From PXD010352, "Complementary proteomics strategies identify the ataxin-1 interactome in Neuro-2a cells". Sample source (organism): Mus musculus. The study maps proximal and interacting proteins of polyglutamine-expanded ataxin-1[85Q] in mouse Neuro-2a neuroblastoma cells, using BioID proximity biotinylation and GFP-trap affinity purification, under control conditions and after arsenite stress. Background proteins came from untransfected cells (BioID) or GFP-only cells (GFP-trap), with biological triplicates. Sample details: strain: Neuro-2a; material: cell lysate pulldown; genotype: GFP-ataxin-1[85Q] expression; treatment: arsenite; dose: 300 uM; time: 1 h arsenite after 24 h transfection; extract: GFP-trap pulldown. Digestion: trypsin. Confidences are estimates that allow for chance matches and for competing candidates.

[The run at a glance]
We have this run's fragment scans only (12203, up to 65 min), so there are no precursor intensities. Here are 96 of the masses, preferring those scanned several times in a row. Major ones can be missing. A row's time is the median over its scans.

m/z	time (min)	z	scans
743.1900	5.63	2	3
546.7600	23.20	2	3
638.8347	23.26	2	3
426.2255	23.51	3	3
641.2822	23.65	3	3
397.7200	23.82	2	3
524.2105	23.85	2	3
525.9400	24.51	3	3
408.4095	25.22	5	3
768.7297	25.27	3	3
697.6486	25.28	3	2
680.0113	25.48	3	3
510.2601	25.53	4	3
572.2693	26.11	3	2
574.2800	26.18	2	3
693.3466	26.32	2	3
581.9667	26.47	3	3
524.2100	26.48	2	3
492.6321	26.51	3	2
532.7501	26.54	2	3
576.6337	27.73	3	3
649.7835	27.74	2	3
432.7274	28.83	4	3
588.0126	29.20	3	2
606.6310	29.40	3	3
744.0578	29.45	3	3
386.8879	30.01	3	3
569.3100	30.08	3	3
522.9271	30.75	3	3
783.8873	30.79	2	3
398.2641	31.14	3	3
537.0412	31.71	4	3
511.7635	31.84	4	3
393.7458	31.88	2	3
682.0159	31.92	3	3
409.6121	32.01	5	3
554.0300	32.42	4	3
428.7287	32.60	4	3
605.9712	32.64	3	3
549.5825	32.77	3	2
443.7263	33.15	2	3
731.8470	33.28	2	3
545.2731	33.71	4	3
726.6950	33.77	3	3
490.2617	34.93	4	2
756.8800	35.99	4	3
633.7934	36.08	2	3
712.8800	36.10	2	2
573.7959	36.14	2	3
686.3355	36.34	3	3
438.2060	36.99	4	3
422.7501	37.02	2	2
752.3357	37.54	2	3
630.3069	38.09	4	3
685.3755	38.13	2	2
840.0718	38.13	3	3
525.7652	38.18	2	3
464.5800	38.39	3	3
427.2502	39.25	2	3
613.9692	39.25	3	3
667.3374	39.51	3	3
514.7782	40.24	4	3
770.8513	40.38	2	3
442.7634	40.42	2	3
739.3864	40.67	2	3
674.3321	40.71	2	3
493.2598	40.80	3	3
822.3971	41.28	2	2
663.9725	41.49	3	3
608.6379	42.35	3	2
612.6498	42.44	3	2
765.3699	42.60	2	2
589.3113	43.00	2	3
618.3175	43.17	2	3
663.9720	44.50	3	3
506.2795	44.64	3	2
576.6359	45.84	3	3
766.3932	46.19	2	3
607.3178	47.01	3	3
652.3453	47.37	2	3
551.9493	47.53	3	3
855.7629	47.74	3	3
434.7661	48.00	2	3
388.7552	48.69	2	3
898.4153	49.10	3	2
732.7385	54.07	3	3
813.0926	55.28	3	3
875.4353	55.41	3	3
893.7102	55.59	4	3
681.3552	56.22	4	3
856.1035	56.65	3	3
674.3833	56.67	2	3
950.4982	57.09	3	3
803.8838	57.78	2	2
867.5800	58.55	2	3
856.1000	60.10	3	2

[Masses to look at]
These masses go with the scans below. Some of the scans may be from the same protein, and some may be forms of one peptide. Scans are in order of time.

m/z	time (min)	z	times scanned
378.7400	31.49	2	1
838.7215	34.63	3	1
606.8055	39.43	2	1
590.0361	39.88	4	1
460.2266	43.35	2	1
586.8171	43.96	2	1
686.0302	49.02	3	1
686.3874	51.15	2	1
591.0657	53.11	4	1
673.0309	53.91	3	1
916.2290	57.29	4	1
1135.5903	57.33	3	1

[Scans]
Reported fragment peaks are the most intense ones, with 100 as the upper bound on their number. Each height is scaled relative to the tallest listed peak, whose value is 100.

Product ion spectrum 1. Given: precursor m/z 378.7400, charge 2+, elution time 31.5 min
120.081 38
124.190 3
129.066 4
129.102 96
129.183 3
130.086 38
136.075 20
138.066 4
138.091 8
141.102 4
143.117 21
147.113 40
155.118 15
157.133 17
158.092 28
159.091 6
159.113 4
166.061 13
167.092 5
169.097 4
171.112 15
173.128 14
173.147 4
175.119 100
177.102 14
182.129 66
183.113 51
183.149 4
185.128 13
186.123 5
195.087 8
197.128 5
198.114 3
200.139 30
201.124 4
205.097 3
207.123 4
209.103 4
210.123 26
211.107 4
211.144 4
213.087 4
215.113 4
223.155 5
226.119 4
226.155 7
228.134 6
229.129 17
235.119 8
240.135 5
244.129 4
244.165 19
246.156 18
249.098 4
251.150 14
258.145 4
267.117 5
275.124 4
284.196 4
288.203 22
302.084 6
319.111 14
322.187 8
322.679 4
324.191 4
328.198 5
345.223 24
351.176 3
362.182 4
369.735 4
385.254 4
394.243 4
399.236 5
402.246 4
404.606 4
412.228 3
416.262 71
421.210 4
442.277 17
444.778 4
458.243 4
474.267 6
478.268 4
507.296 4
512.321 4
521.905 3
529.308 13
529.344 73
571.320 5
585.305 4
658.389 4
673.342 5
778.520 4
Matched peaks: 175.119: y1 +R, 246.156: y2 +A, 345.223: y3 +V, 416.262: y4 +A, 529.344: y5 +I, 228.134: b2 +QV, 158.092: y1-NH3, 229.129: y2-NH3, 328.198: y3-NH3, 399.236: y4-NH3, 512.321: y5-NH3, 210.123: b2-H2O, 211.107: b2-NH3, 324.191: b3-NH3, 394.243: b4-H2O, 200.139: a2, 369.735: prec-H2O++, 284.196: internal-VIA
Top candidate: QVIAVAR
Reliability: very strong, 99%
From: Developmentally-regulated GTP-binding protein 1 (Drg1, P32233) (or a close relative)

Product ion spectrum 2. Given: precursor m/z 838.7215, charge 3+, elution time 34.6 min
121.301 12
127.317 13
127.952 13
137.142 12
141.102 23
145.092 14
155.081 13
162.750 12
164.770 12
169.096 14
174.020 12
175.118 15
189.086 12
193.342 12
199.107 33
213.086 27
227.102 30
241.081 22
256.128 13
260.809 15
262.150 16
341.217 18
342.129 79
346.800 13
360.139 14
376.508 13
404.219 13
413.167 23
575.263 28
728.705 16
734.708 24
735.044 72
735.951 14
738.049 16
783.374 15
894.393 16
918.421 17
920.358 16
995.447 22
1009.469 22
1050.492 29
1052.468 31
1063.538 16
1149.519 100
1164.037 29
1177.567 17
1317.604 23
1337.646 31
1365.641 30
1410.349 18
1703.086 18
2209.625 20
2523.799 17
Matched peaks: 175.118: y1 +R, 262.150: y2 +S, 894.393: y8, 995.447: y9 +T, 1052.468: y10 +G, 1149.519: y11 +P, 575.263: y11++, 1317.604: y13 +PA, 1050.492: y20++, 189.086: b2 +TS, 1365.641: b13, 1337.646: a13, 256.128: internal-ASP
Top candidate: TSPEPQRENASPAPGTTAEEAMSR
Reliability: strong, 90%
From: Large proline-rich protein BAG6 (Bag6, Q9Z1R2)

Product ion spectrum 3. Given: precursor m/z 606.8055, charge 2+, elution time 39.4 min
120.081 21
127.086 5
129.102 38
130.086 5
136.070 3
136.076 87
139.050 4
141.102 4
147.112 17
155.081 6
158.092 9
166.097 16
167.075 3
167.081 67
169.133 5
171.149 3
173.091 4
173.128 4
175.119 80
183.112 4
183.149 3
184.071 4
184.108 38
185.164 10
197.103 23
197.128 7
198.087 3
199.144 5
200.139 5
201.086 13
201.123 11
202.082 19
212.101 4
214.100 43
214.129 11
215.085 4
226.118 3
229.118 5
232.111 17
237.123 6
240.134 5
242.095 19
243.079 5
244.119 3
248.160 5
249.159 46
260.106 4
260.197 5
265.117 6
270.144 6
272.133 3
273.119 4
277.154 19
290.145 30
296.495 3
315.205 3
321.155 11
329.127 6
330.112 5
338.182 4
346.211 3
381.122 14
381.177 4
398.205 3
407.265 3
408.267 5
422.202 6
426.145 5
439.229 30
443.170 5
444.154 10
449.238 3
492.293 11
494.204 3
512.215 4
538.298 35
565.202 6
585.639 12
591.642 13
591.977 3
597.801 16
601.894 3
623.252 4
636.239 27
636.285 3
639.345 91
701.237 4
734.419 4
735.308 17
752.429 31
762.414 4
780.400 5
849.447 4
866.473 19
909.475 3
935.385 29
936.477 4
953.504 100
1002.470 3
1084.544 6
Matched peaks: 175.119: y1 +R, 338.182: y2 +Y, 439.229: y3 +T, 538.298: y4 +V, 639.345: y5 +T, 752.429: y6 +I, 866.473: y7 +N, 953.504: y8 +S, 1084.544: y9 +M, 260.106: b2 +QM, 158.092: y1-NH3, 321.155: y2-NH3, 422.202: y3-NH3, 734.419: y6-H2O, 849.447: y7-NH3, 936.477: y8-NH3, 242.095: b2-H2O, 243.079: b2-NH3, 329.127: b3-H2O, 330.112: b3-NH3, 443.170: b4-H2O, 444.154: b4-NH3, 232.111: a2, 597.801: prec-H2O++, 173.128: internal-TV-CO, 183.112: internal-TV-H2O, 184.071: internal-SN-H2O, 201.123: internal-TV, 202.082: internal-SN, 237.123: internal-TY-CO, 265.117: internal-TY, 136.076: immonium Y
Top candidate: QMSNITVTYR
Reliability: very strong, 99%
From: Small nuclear ribonucleoprotein Sm D3 (Snrpd3, P62320)

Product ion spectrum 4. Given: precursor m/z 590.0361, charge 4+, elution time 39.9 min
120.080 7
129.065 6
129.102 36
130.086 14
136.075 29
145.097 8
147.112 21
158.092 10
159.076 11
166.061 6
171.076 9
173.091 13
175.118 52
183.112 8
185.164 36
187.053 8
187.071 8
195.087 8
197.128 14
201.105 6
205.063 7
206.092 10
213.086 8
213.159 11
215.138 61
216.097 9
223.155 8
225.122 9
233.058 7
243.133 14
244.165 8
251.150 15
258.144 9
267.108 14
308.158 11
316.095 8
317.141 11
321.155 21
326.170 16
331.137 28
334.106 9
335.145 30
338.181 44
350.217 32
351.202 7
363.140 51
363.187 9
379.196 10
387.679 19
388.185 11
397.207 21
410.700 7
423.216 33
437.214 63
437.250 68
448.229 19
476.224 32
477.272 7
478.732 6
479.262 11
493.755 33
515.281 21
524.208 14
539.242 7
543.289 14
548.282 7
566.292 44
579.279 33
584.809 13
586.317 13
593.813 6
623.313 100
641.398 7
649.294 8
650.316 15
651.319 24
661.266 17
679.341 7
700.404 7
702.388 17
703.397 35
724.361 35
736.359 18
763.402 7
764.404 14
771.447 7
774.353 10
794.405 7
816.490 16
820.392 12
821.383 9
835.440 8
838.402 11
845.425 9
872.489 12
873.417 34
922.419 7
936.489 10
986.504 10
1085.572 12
Matched peaks: 175.118: y1 +R, 338.181: y2 +Y, 437.250: y3 +V, 566.292: y4 +E, 623.313: y5 +G, 724.361: y6 +T, 838.402: y7 +N, 213.159: b2 +VL, 350.217: b3 +H, 479.262: b4 +E, 679.341: b6 +AE, 736.359: b7 +G, 873.417: b8 +H, 437.214: b8++, 986.504: b9 +I, 493.755: b9++, 1085.572: b10 +V, 543.289: b10++, 593.813: b11++ +T, 158.092: y1-NH3, 321.155: y2-NH3, 548.282: y4-H2O, 820.392: y7-H2O, 821.383: y7-NH3, 410.700: y7-H2O++, 922.419: y8-NH3, 584.809: b11-H2O++, 185.164: a2, 845.425: a8, 159.076: internal-TG, 187.053: internal-TC-H2O, 187.071: internal-EG, 195.087: internal-GH, 205.063: internal-TC, 216.097: internal-TN, 223.155: internal-LH-CO, 233.058: internal-CE, 251.150: internal-LH, 267.108: internal-HE, 316.095: internal-TCE-H2O, 334.106: internal-TCE, 136.075: immonium Y
Top candidate: VLHEAEGHIVTCETNTGEVYR
Reliability: very strong, 99%
From: Small nuclear ribonucleoprotein Sm D3 (Snrpd3, P62320)

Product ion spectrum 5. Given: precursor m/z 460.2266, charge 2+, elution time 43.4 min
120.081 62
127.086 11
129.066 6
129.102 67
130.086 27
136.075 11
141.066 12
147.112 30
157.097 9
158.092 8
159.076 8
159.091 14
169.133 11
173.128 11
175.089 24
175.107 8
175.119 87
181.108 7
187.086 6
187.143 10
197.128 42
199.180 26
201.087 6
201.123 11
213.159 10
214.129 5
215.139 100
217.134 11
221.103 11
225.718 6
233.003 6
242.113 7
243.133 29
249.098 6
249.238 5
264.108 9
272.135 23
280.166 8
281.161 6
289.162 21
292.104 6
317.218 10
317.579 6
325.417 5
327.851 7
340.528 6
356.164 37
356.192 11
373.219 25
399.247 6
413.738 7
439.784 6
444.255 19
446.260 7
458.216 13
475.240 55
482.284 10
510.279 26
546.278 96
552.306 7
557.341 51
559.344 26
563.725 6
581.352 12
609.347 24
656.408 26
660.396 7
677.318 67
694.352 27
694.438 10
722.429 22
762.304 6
Matched peaks: 175.119: y1 +R, 289.162: y2 +N, 475.240: y3 +W, 546.278: y4 +A, 677.318: y5 +M, 243.133: b2 +EL, 158.092: y1-NH3, 272.135: y2-NH3, 458.216: y3-NH3, 356.164: b3-H2O, 215.139: a2, 159.091: immonium W
Top candidate: ELMAWNR
Reliability: very strong, 99%
From: Small ribosomal subunit protein mS26 (Mrps26, Q80ZS3)

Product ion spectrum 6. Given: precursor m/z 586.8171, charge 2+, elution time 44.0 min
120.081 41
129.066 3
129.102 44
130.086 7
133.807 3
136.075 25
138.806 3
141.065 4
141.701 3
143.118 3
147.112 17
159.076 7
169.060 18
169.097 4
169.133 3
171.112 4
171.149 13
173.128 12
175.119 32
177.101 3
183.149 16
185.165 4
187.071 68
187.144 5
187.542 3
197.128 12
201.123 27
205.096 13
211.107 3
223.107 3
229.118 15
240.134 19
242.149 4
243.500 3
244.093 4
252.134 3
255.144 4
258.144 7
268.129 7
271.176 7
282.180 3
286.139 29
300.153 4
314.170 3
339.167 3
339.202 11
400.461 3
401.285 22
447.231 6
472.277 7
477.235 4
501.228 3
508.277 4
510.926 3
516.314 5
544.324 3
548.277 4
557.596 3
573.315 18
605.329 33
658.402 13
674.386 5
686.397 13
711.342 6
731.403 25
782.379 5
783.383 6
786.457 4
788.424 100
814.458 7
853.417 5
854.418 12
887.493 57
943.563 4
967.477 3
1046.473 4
Matched peaks: 175.119: y1 +R, 401.285: y3 +LI, 516.314: y4 +D, 674.386: y6 +SA, 731.403: y7 +G, 788.424: y8 +G, 887.493: y9 +V, 187.071: b2 +EG, 286.139: b3 +V, 271.176: y2-NH3, 169.060: b2-H2O, 268.129: b3-H2O, 159.076: a2, 258.144: a3, 201.123: internal-DL-CO, 229.118: internal-DL, 300.153: internal-ADL
Top candidate: EGVVGGSADLIR
Reliability: very strong, 99%
From: Ral guanine nucleotide dissociation stimulator-like 2 (Rgl2, Q61193)

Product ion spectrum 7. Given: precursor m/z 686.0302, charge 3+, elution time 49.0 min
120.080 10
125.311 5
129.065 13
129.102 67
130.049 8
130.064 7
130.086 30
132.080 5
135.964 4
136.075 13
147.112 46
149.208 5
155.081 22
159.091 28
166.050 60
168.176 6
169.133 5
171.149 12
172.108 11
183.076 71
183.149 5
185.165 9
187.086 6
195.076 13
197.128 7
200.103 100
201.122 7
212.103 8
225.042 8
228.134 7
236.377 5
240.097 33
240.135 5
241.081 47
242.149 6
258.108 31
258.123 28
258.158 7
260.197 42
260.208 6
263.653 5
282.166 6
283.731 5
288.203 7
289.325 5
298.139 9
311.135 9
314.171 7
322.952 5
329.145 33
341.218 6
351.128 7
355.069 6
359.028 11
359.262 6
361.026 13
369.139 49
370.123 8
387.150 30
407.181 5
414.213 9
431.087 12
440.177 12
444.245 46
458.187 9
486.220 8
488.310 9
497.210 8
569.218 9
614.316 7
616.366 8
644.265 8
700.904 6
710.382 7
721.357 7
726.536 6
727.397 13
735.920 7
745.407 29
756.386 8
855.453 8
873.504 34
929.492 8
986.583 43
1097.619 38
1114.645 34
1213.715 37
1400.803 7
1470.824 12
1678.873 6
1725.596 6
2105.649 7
Matched peaks: 147.112: y1 +K, 260.197: y2 +L, 359.262: y3 +V, 488.310: y4 +E, 616.366: y5 +Q, 745.407: y6 +E, 873.504: y7 +K, 986.583: y8 +L, 1114.645: y9 +Q, 1213.715: y10 +V, 1470.824: y12 +AW, 735.920: y12++, 200.103: b2 +AQ, 329.145: b3 +E, 458.187: b4 +E, 129.102: y1-H2O, 130.086: y1-NH3, 727.397: y6-H2O, 1097.619: y9-NH3, 183.076: b2-NH3, 311.135: b3-H2O, 440.177: b4-H2O, 569.218: b5-NH3, 172.108: a2, 228.134: internal-VQ, 240.097: internal-QE-H2O, 242.149: internal-QL, 258.108: internal-QE, 258.123: internal-AW, 341.218: internal-VQL, 369.139: internal-QEE-H2O, 387.150: internal-QEE, 414.213: internal-WVQ, 486.220: internal-EQEV, 159.091: immonium W
Top candidate: AQEEQAWVQLKEQEVLK
Reliability: very strong, 99%
From: Small ribosomal subunit protein mS26 (Mrps26, Q80ZS3)

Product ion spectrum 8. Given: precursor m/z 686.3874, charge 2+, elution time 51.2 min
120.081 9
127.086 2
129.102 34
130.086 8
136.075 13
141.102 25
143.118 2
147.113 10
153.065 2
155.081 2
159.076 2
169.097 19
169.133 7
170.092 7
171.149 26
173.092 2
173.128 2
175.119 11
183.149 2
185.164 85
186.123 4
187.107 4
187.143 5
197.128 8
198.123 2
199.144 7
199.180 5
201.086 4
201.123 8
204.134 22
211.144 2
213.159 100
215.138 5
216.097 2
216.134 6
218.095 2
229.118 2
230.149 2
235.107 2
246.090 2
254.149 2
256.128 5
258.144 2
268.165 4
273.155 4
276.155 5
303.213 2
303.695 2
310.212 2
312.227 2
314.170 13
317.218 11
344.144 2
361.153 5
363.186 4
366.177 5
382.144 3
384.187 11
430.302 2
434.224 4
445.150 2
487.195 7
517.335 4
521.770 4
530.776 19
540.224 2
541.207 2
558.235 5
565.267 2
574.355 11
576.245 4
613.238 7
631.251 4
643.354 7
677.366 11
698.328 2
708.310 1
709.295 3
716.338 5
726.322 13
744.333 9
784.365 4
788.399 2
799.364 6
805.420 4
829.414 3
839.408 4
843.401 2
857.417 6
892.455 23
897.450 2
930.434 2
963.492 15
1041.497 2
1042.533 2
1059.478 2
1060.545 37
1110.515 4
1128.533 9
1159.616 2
Matched peaks: 147.113: y1 +K, 204.134: y2 +G, 317.218: y3 +I, 430.302: y4 +L, 517.335: y5 +S, 574.355: y6 +G, 677.366: y7 +C, 805.420: y8 +Q, 892.455: y9 +S, 963.492: y10 +A, 1060.545: y11 +P, 530.776: y11++, 1159.616: y12 +V, 213.159: b2 +LV, 312.227: b3 +V, 129.102: y1-H2O, 130.086: y1-NH3, 186.123: y2-H2O, 187.107: y2-NH3, 788.399: y8-NH3, 1042.533: y11-H2O, 521.770: y11-H2O++, 185.164: a2, 141.102: internal-PA-CO, 159.076: internal-AS, 169.097: internal-PA, 169.133: internal-VP-CO, 171.149: internal-VV-CO, 173.128: internal-SL-CO, 197.128: internal-VP, 199.144: internal-VV, 201.123: internal-SL, 216.097: internal-SQ, 256.128: internal-PAS, 258.144: internal-GSL, 268.165: internal-VPA, 361.153: internal-CGSL, 384.187: internal-PASQ, 487.195: internal-PASQC
Top candidate: LVVPASQCGSLIGK
Reliability: very strong, 99%
From: Poly(rC)-binding protein 2 (Pcbp2, Q61990) (or a close relative)
Probably co-isolated: ELAESDFASTFR, charge 2, m/z 686.82; its peaks: 175.119: y1, 314.170: b3, 843.401: y7, 930.434: y8, 1059.478: y9

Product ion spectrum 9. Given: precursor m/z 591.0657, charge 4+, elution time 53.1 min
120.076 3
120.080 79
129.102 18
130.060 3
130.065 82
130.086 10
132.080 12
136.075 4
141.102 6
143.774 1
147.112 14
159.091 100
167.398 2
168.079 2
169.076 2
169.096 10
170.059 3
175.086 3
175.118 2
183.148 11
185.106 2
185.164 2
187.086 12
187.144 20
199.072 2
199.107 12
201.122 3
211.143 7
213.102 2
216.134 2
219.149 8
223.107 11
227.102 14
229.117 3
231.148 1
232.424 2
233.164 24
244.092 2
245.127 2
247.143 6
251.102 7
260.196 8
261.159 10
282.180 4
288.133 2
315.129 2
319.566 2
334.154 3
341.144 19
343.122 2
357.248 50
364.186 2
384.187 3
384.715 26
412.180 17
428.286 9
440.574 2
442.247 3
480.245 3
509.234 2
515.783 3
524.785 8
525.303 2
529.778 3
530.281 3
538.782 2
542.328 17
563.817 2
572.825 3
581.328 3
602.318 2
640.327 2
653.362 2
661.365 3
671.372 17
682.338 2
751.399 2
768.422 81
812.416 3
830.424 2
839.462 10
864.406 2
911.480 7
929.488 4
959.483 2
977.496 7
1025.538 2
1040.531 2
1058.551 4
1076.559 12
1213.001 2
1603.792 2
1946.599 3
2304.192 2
Matched peaks: 147.112: y1 +K, 260.196: y2 +L, 357.248: y3 +P, 428.286: y4 +A, 542.328: y5 +N, 671.372: y6 +E, 768.422: y7 +P, 384.715: y7++, 839.462: y8 +A, 1025.538: y9 +W, 602.318: b5, 830.424: b7 +DL, 929.488: b8 +V, 1076.559: b9 +F, 538.782: b9++, 129.102: y1-H2O, 130.086: y1-NH3, 525.303: y5-NH3, 653.362: y6-H2O, 751.399: y7-NH3, 199.072: b2-H2O, 812.416: b7-H2O, 911.480: b8-H2O, 1058.551: b9-H2O, 529.778: b9-H2O++, 141.102: internal-AP-CO, 169.096: internal-AP, 183.148: internal-PL-CO, 199.107: internal-PE-CO, 201.122: internal-DL-CO, 211.143: internal-PL, 216.134: internal-SK, 219.149: internal-VF-CO, 227.102: internal-PE, 229.117: internal-DL, 233.164: internal-FI-CO, 244.092: internal-EN, 247.143: internal-VF, 261.159: internal-FI, 282.180: internal-APL, 315.129: internal-ENA, 334.154: internal-FW, 341.144: internal-PEN, 412.180: internal-APEN, 509.234: internal-PENAP, 120.080: immonium F, 159.091: immonium W, 530.281: b9-H2O++ iso1
Top candidate: ESKKEDLVFIFWAPENAPLK
Reliability: very strong, 99%
From: Cofilin-1 (Cfl1, P18760)

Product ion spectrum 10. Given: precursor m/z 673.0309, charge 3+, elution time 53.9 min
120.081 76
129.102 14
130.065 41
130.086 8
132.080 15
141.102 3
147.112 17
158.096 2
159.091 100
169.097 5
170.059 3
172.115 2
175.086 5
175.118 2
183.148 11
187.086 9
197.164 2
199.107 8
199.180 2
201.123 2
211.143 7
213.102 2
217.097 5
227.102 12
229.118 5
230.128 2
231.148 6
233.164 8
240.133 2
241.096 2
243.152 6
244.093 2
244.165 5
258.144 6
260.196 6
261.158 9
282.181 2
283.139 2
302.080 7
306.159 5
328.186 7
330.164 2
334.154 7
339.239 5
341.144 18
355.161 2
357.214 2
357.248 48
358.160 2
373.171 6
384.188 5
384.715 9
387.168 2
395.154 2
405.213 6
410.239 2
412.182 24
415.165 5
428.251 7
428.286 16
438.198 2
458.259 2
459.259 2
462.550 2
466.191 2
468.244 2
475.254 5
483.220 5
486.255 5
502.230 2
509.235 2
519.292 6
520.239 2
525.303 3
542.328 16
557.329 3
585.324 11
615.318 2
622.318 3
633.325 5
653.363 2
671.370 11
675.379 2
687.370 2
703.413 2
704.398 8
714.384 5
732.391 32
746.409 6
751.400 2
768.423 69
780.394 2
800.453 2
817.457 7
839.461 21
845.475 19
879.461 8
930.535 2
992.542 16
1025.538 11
Compared with scan 9, the neutral mass is about 344.16 Da lighter. Recurring here: that scan's y3, y4, y5, y6, y7, y7++, y8 and y9. Moved by the same mass: scan 9's b7 to 486.255 (b4 here), b8 to 585.324 (b5 here), b9 to 732.391 (b6 here).
Matched peaks: 147.112: y1 +K, 260.196: y2 +L, 357.248: y3 +P, 428.286: y4 +A, 542.328: y5 +N, 671.370: y6 +E, 768.423: y7 +P, 384.715: y7++, 839.461: y8 +A, 1025.538: y9 +W, 258.144: b2 +KE, 373.171: b3 +D, 486.255: b4 +L, 585.324: b5 +V, 732.391: b6 +F, 845.475: b7 +I, 992.542: b8 +F, 129.102: y1-H2O, 130.086: y1-NH3, 339.239: y3-H2O, 525.303: y5-NH3, 653.363: y6-H2O, 751.400: y7-NH3, 240.133: b2-H2O, 355.161: b3-H2O, 468.244: b4-H2O, 714.384: b6-H2O, 458.259: a4, 557.329: a5, 704.398: a6, 141.102: internal-AP-CO, 169.097: internal-AP, 183.148: internal-PL-CO, 199.107: internal-PE-CO, 201.123: internal-DL-CO, 211.143: internal-PL, 227.102: internal-PE, 229.118: internal-DL, 233.164: internal-FI-CO, 244.093: internal-EN, 261.158: internal-FI, 282.181: internal-APL, 283.139: internal-NAP, 306.159: internal-FW-CO, 328.186: internal-DLV, 334.154: internal-FW, 341.144: internal-PEN, 358.160: internal-EDL, 412.182: internal-APEN, 475.254: internal-DLVF, 509.235: internal-PENAP, 622.318: internal-PENAPL, 120.081: immonium F, 159.091: immonium W
Top candidate: KEDLVFIFWAPENAPLK
Reliability: very strong, 99%
From: Cofilin-1 (Cfl1, P18760)

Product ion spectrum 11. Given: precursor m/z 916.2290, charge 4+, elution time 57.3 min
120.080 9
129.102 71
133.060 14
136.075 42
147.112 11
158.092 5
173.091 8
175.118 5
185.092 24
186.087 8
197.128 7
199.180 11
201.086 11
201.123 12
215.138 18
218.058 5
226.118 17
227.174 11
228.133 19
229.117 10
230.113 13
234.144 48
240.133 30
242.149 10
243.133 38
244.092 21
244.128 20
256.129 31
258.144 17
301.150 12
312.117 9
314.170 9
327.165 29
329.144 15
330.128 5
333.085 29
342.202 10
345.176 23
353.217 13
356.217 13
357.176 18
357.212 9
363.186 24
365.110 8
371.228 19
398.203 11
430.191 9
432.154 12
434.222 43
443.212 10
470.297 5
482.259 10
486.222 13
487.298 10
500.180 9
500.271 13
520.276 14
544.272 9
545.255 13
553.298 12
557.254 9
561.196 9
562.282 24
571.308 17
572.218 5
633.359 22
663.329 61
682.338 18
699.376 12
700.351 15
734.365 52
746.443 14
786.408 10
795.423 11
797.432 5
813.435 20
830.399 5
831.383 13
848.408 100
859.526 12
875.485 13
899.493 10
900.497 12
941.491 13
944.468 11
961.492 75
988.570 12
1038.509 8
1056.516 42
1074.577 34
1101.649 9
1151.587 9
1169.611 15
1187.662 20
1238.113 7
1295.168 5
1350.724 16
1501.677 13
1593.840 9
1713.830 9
Matched peaks: 147.112: y1 +K, 234.144: y2 +S, 363.186: y3 +E, 434.222: y4 +A, 562.282: y5 +Q, 663.329: y6 +T, 734.365: y7 +A, 848.408: y8 +N, 961.492: y9 +L, 1074.577: y10 +I, 1187.662: y11 +L, 1350.724: y12 +Y, 1593.840: y14 +DK, 797.432: y14++, 258.144: b2 +EK, 371.228: b3 +I, 500.271: b4 +E, 571.308: b5 +A, 700.351: b6 +E, 813.435: b7 +L, 941.491: b8 +Q, 1056.516: b9 +D, 1169.611: b10 +I, 1501.677: b13 +CND, 1713.830: b15 +VL, 1238.113: b21++, 129.102: y1-H2O, 345.176: y3-H2O, 173.091: y3-H2O++, 544.272: y5-H2O, 545.255: y5-NH3, 830.399: y8-H2O, 831.383: y8-NH3, 944.468: y9-NH3, 1295.168: y23-NH3++, 240.133: b2-H2O, 353.217: b3-H2O, 482.259: b4-H2O, 553.298: b5-H2O, 682.338: b6-H2O, 795.423: b7-H2O, 1038.509: b9-H2O, 1151.587: b10-H2O, 158.092: internal-NA-CO, 186.087: internal-NA, 199.180: internal-LL-CO, 201.086: internal-EA, 201.123: internal-DI-CO, 215.138: internal-IE-CO, 218.058: internal-CN, 227.174: internal-LL, 228.133: internal-LN, 229.117: internal-DI, 230.113: internal-TQ, 242.149: internal-LQ, 243.133: internal-IE, 244.092: internal-QD, 244.128: internal-DK, 301.150: internal-ATQ, 312.117: internal-EAE-H2O, 314.170: internal-IEA, 329.144: internal-NDV, 330.128: internal-EAE, 333.085: internal-CND, 342.202: internal-VLE, 356.217: internal-LEL, 357.176: internal-LQD, 357.212: internal-LDK, 430.191: internal-TQAE, 432.154: internal-CNDV, 443.212: internal-IEAE, 470.297: internal-LLDK, 486.222: internal-ELQD, 520.276: internal-LDKY, 136.075: immonium Y
Top candidate: EKIEAELQDICNDVLELLDKYLILNATQAESK
Reliability: very strong, 99%
From: 14-3-3 protein beta/alpha (Ywhab, Q9CQV8)

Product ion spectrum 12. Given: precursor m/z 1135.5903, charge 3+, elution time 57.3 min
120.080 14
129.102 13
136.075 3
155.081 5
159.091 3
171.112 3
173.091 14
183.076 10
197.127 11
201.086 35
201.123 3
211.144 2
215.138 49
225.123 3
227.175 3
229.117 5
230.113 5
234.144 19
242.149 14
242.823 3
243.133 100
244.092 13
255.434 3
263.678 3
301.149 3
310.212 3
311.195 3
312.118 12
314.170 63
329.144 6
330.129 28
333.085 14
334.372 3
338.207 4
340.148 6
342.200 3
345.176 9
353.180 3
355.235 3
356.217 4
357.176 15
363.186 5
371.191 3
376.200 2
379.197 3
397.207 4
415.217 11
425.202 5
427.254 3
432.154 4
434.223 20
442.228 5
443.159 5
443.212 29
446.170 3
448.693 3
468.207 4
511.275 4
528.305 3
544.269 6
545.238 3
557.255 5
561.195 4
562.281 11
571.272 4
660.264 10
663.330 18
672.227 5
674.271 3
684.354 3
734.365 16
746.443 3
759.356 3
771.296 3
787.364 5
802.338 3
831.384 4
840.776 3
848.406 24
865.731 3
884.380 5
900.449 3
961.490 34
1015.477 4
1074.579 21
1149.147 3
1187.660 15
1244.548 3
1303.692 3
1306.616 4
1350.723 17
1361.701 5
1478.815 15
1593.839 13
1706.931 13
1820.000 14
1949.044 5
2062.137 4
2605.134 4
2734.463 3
Compared with scan 11, the neutral mass is about 257.14 Da lighter. The peaks in common include that scan's y6, y7, y8, y9, y10, y11, y12 and y14. Moved by the same mass: that scan's b4 to 243.133 (b2 here), b5 to 314.170 (b3 here), b6 to 443.212 (b4 here), b8 to 684.354 (b6 here), b13 to 1244.548 (b11 here).
Matched peaks: 234.144: y2 +SK, 363.186: y3 +E, 434.223: y4 +A, 562.281: y5 +Q, 663.330: y6 +T, 734.365: y7 +A, 848.406: y8 +N, 961.490: y9 +L, 1074.579: y10 +I, 1187.660: y11 +L, 1350.723: y12 +Y, 1478.815: y13 +K, 1593.839: y14 +D, 1706.931: y15 +L, 1820.000: y16 +L, 1949.044: y17 +E, 2062.137: y18 +L, 1303.692: y23++, 243.133: b2 +IE, 314.170: b3 +A, 443.212: b4 +E, 684.354: b6 +LQ, 1015.477: b9 +DIC, 1244.548: b11 +ND, 129.102: y1-H2O, 345.176: y3-H2O, 173.091: y3-H2O++, 544.269: y5-H2O, 831.384: y8-NH3, 225.123: b2-H2O, 425.202: b4-H2O, 215.138: a2, 415.217: a4, 183.076: internal-EA-H2O, 201.086: internal-EA, 201.123: internal-DI-CO, 227.175: internal-LL, 229.117: internal-DI, 230.113: internal-TQ, 242.149: internal-LQ, 244.092: internal-QD, 301.149: internal-ATQ, 312.118: internal-EAE-H2O, 329.144: internal-NDV, 330.129: internal-EAE, 333.085: internal-CND, 338.207: internal-LEL-H2O, 342.200: internal-VLE, 353.180: internal-ELQ-H2O, 356.217: internal-LEL, 357.176: internal-LQD, 371.191: internal-ELQ, 432.154: internal-CNDV, 442.228: internal-AELQ, 446.170: internal-DICN, 136.075: immonium Y
Top candidate: IEAELQDICNDVLELLDKYLILNATQAESK
Reliability: very strong, 99%
From: 14-3-3 protein beta/alpha (Ywhab, Q9CQV8)

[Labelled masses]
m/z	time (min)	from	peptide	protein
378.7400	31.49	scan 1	QVIAVAR	Drg1 (or a close relative)
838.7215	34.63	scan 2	TSPEPQRENASPAPGTTAEEAMSR	Bag6
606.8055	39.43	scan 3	QMSNITVTYR	Snrpd3
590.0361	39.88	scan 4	VLHEAEGHIVTCETNTGEVYR	Snrpd3
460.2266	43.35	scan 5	ELMAWNR	Mrps26
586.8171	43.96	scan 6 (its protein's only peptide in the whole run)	EGVVGGSADLIR	Rgl2 (rests on one peptide)
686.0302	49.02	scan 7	AQEEQAWVQLKEQEVLK	Mrps26
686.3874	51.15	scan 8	LVVPASQCGSLIGK	Pcbp2 (or a close relative)
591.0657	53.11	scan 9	ESKKEDLVFIFWAPENAPLK	Cfl1
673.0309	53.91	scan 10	KEDLVFIFWAPENAPLK	Cfl1
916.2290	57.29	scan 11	EKIEAELQDICNDVLELLDKYLILNATQAESK	Ywhab
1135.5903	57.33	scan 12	IEAELQDICNDVLELLDKYLILNATQAESK	Ywhab

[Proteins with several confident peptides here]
- Scans 3 and 4: 2 peptides of Small nuclear ribonucleoprotein Sm D3 (Snrpd3, P62320). These scans cover residues 9-29 and 42-51 of its 126 residues.
- Scans 5 and 7: 2 peptides of Small ribosomal subunit protein mS26 (Mrps26, Q80ZS3). These scans cover residues 104-110 and 143-159 of its 200 residues.
- Scans 9 and 10: 2 peptides of Cofilin-1 (Cfl1, P18760). These scans cover residues 93-112 of its 166 residues.
- Scans 11 and 12: 2 peptides of 14-3-3 protein beta/alpha (Ywhab, Q9CQV8). These scans cover residues 86-117 of its 246 residues.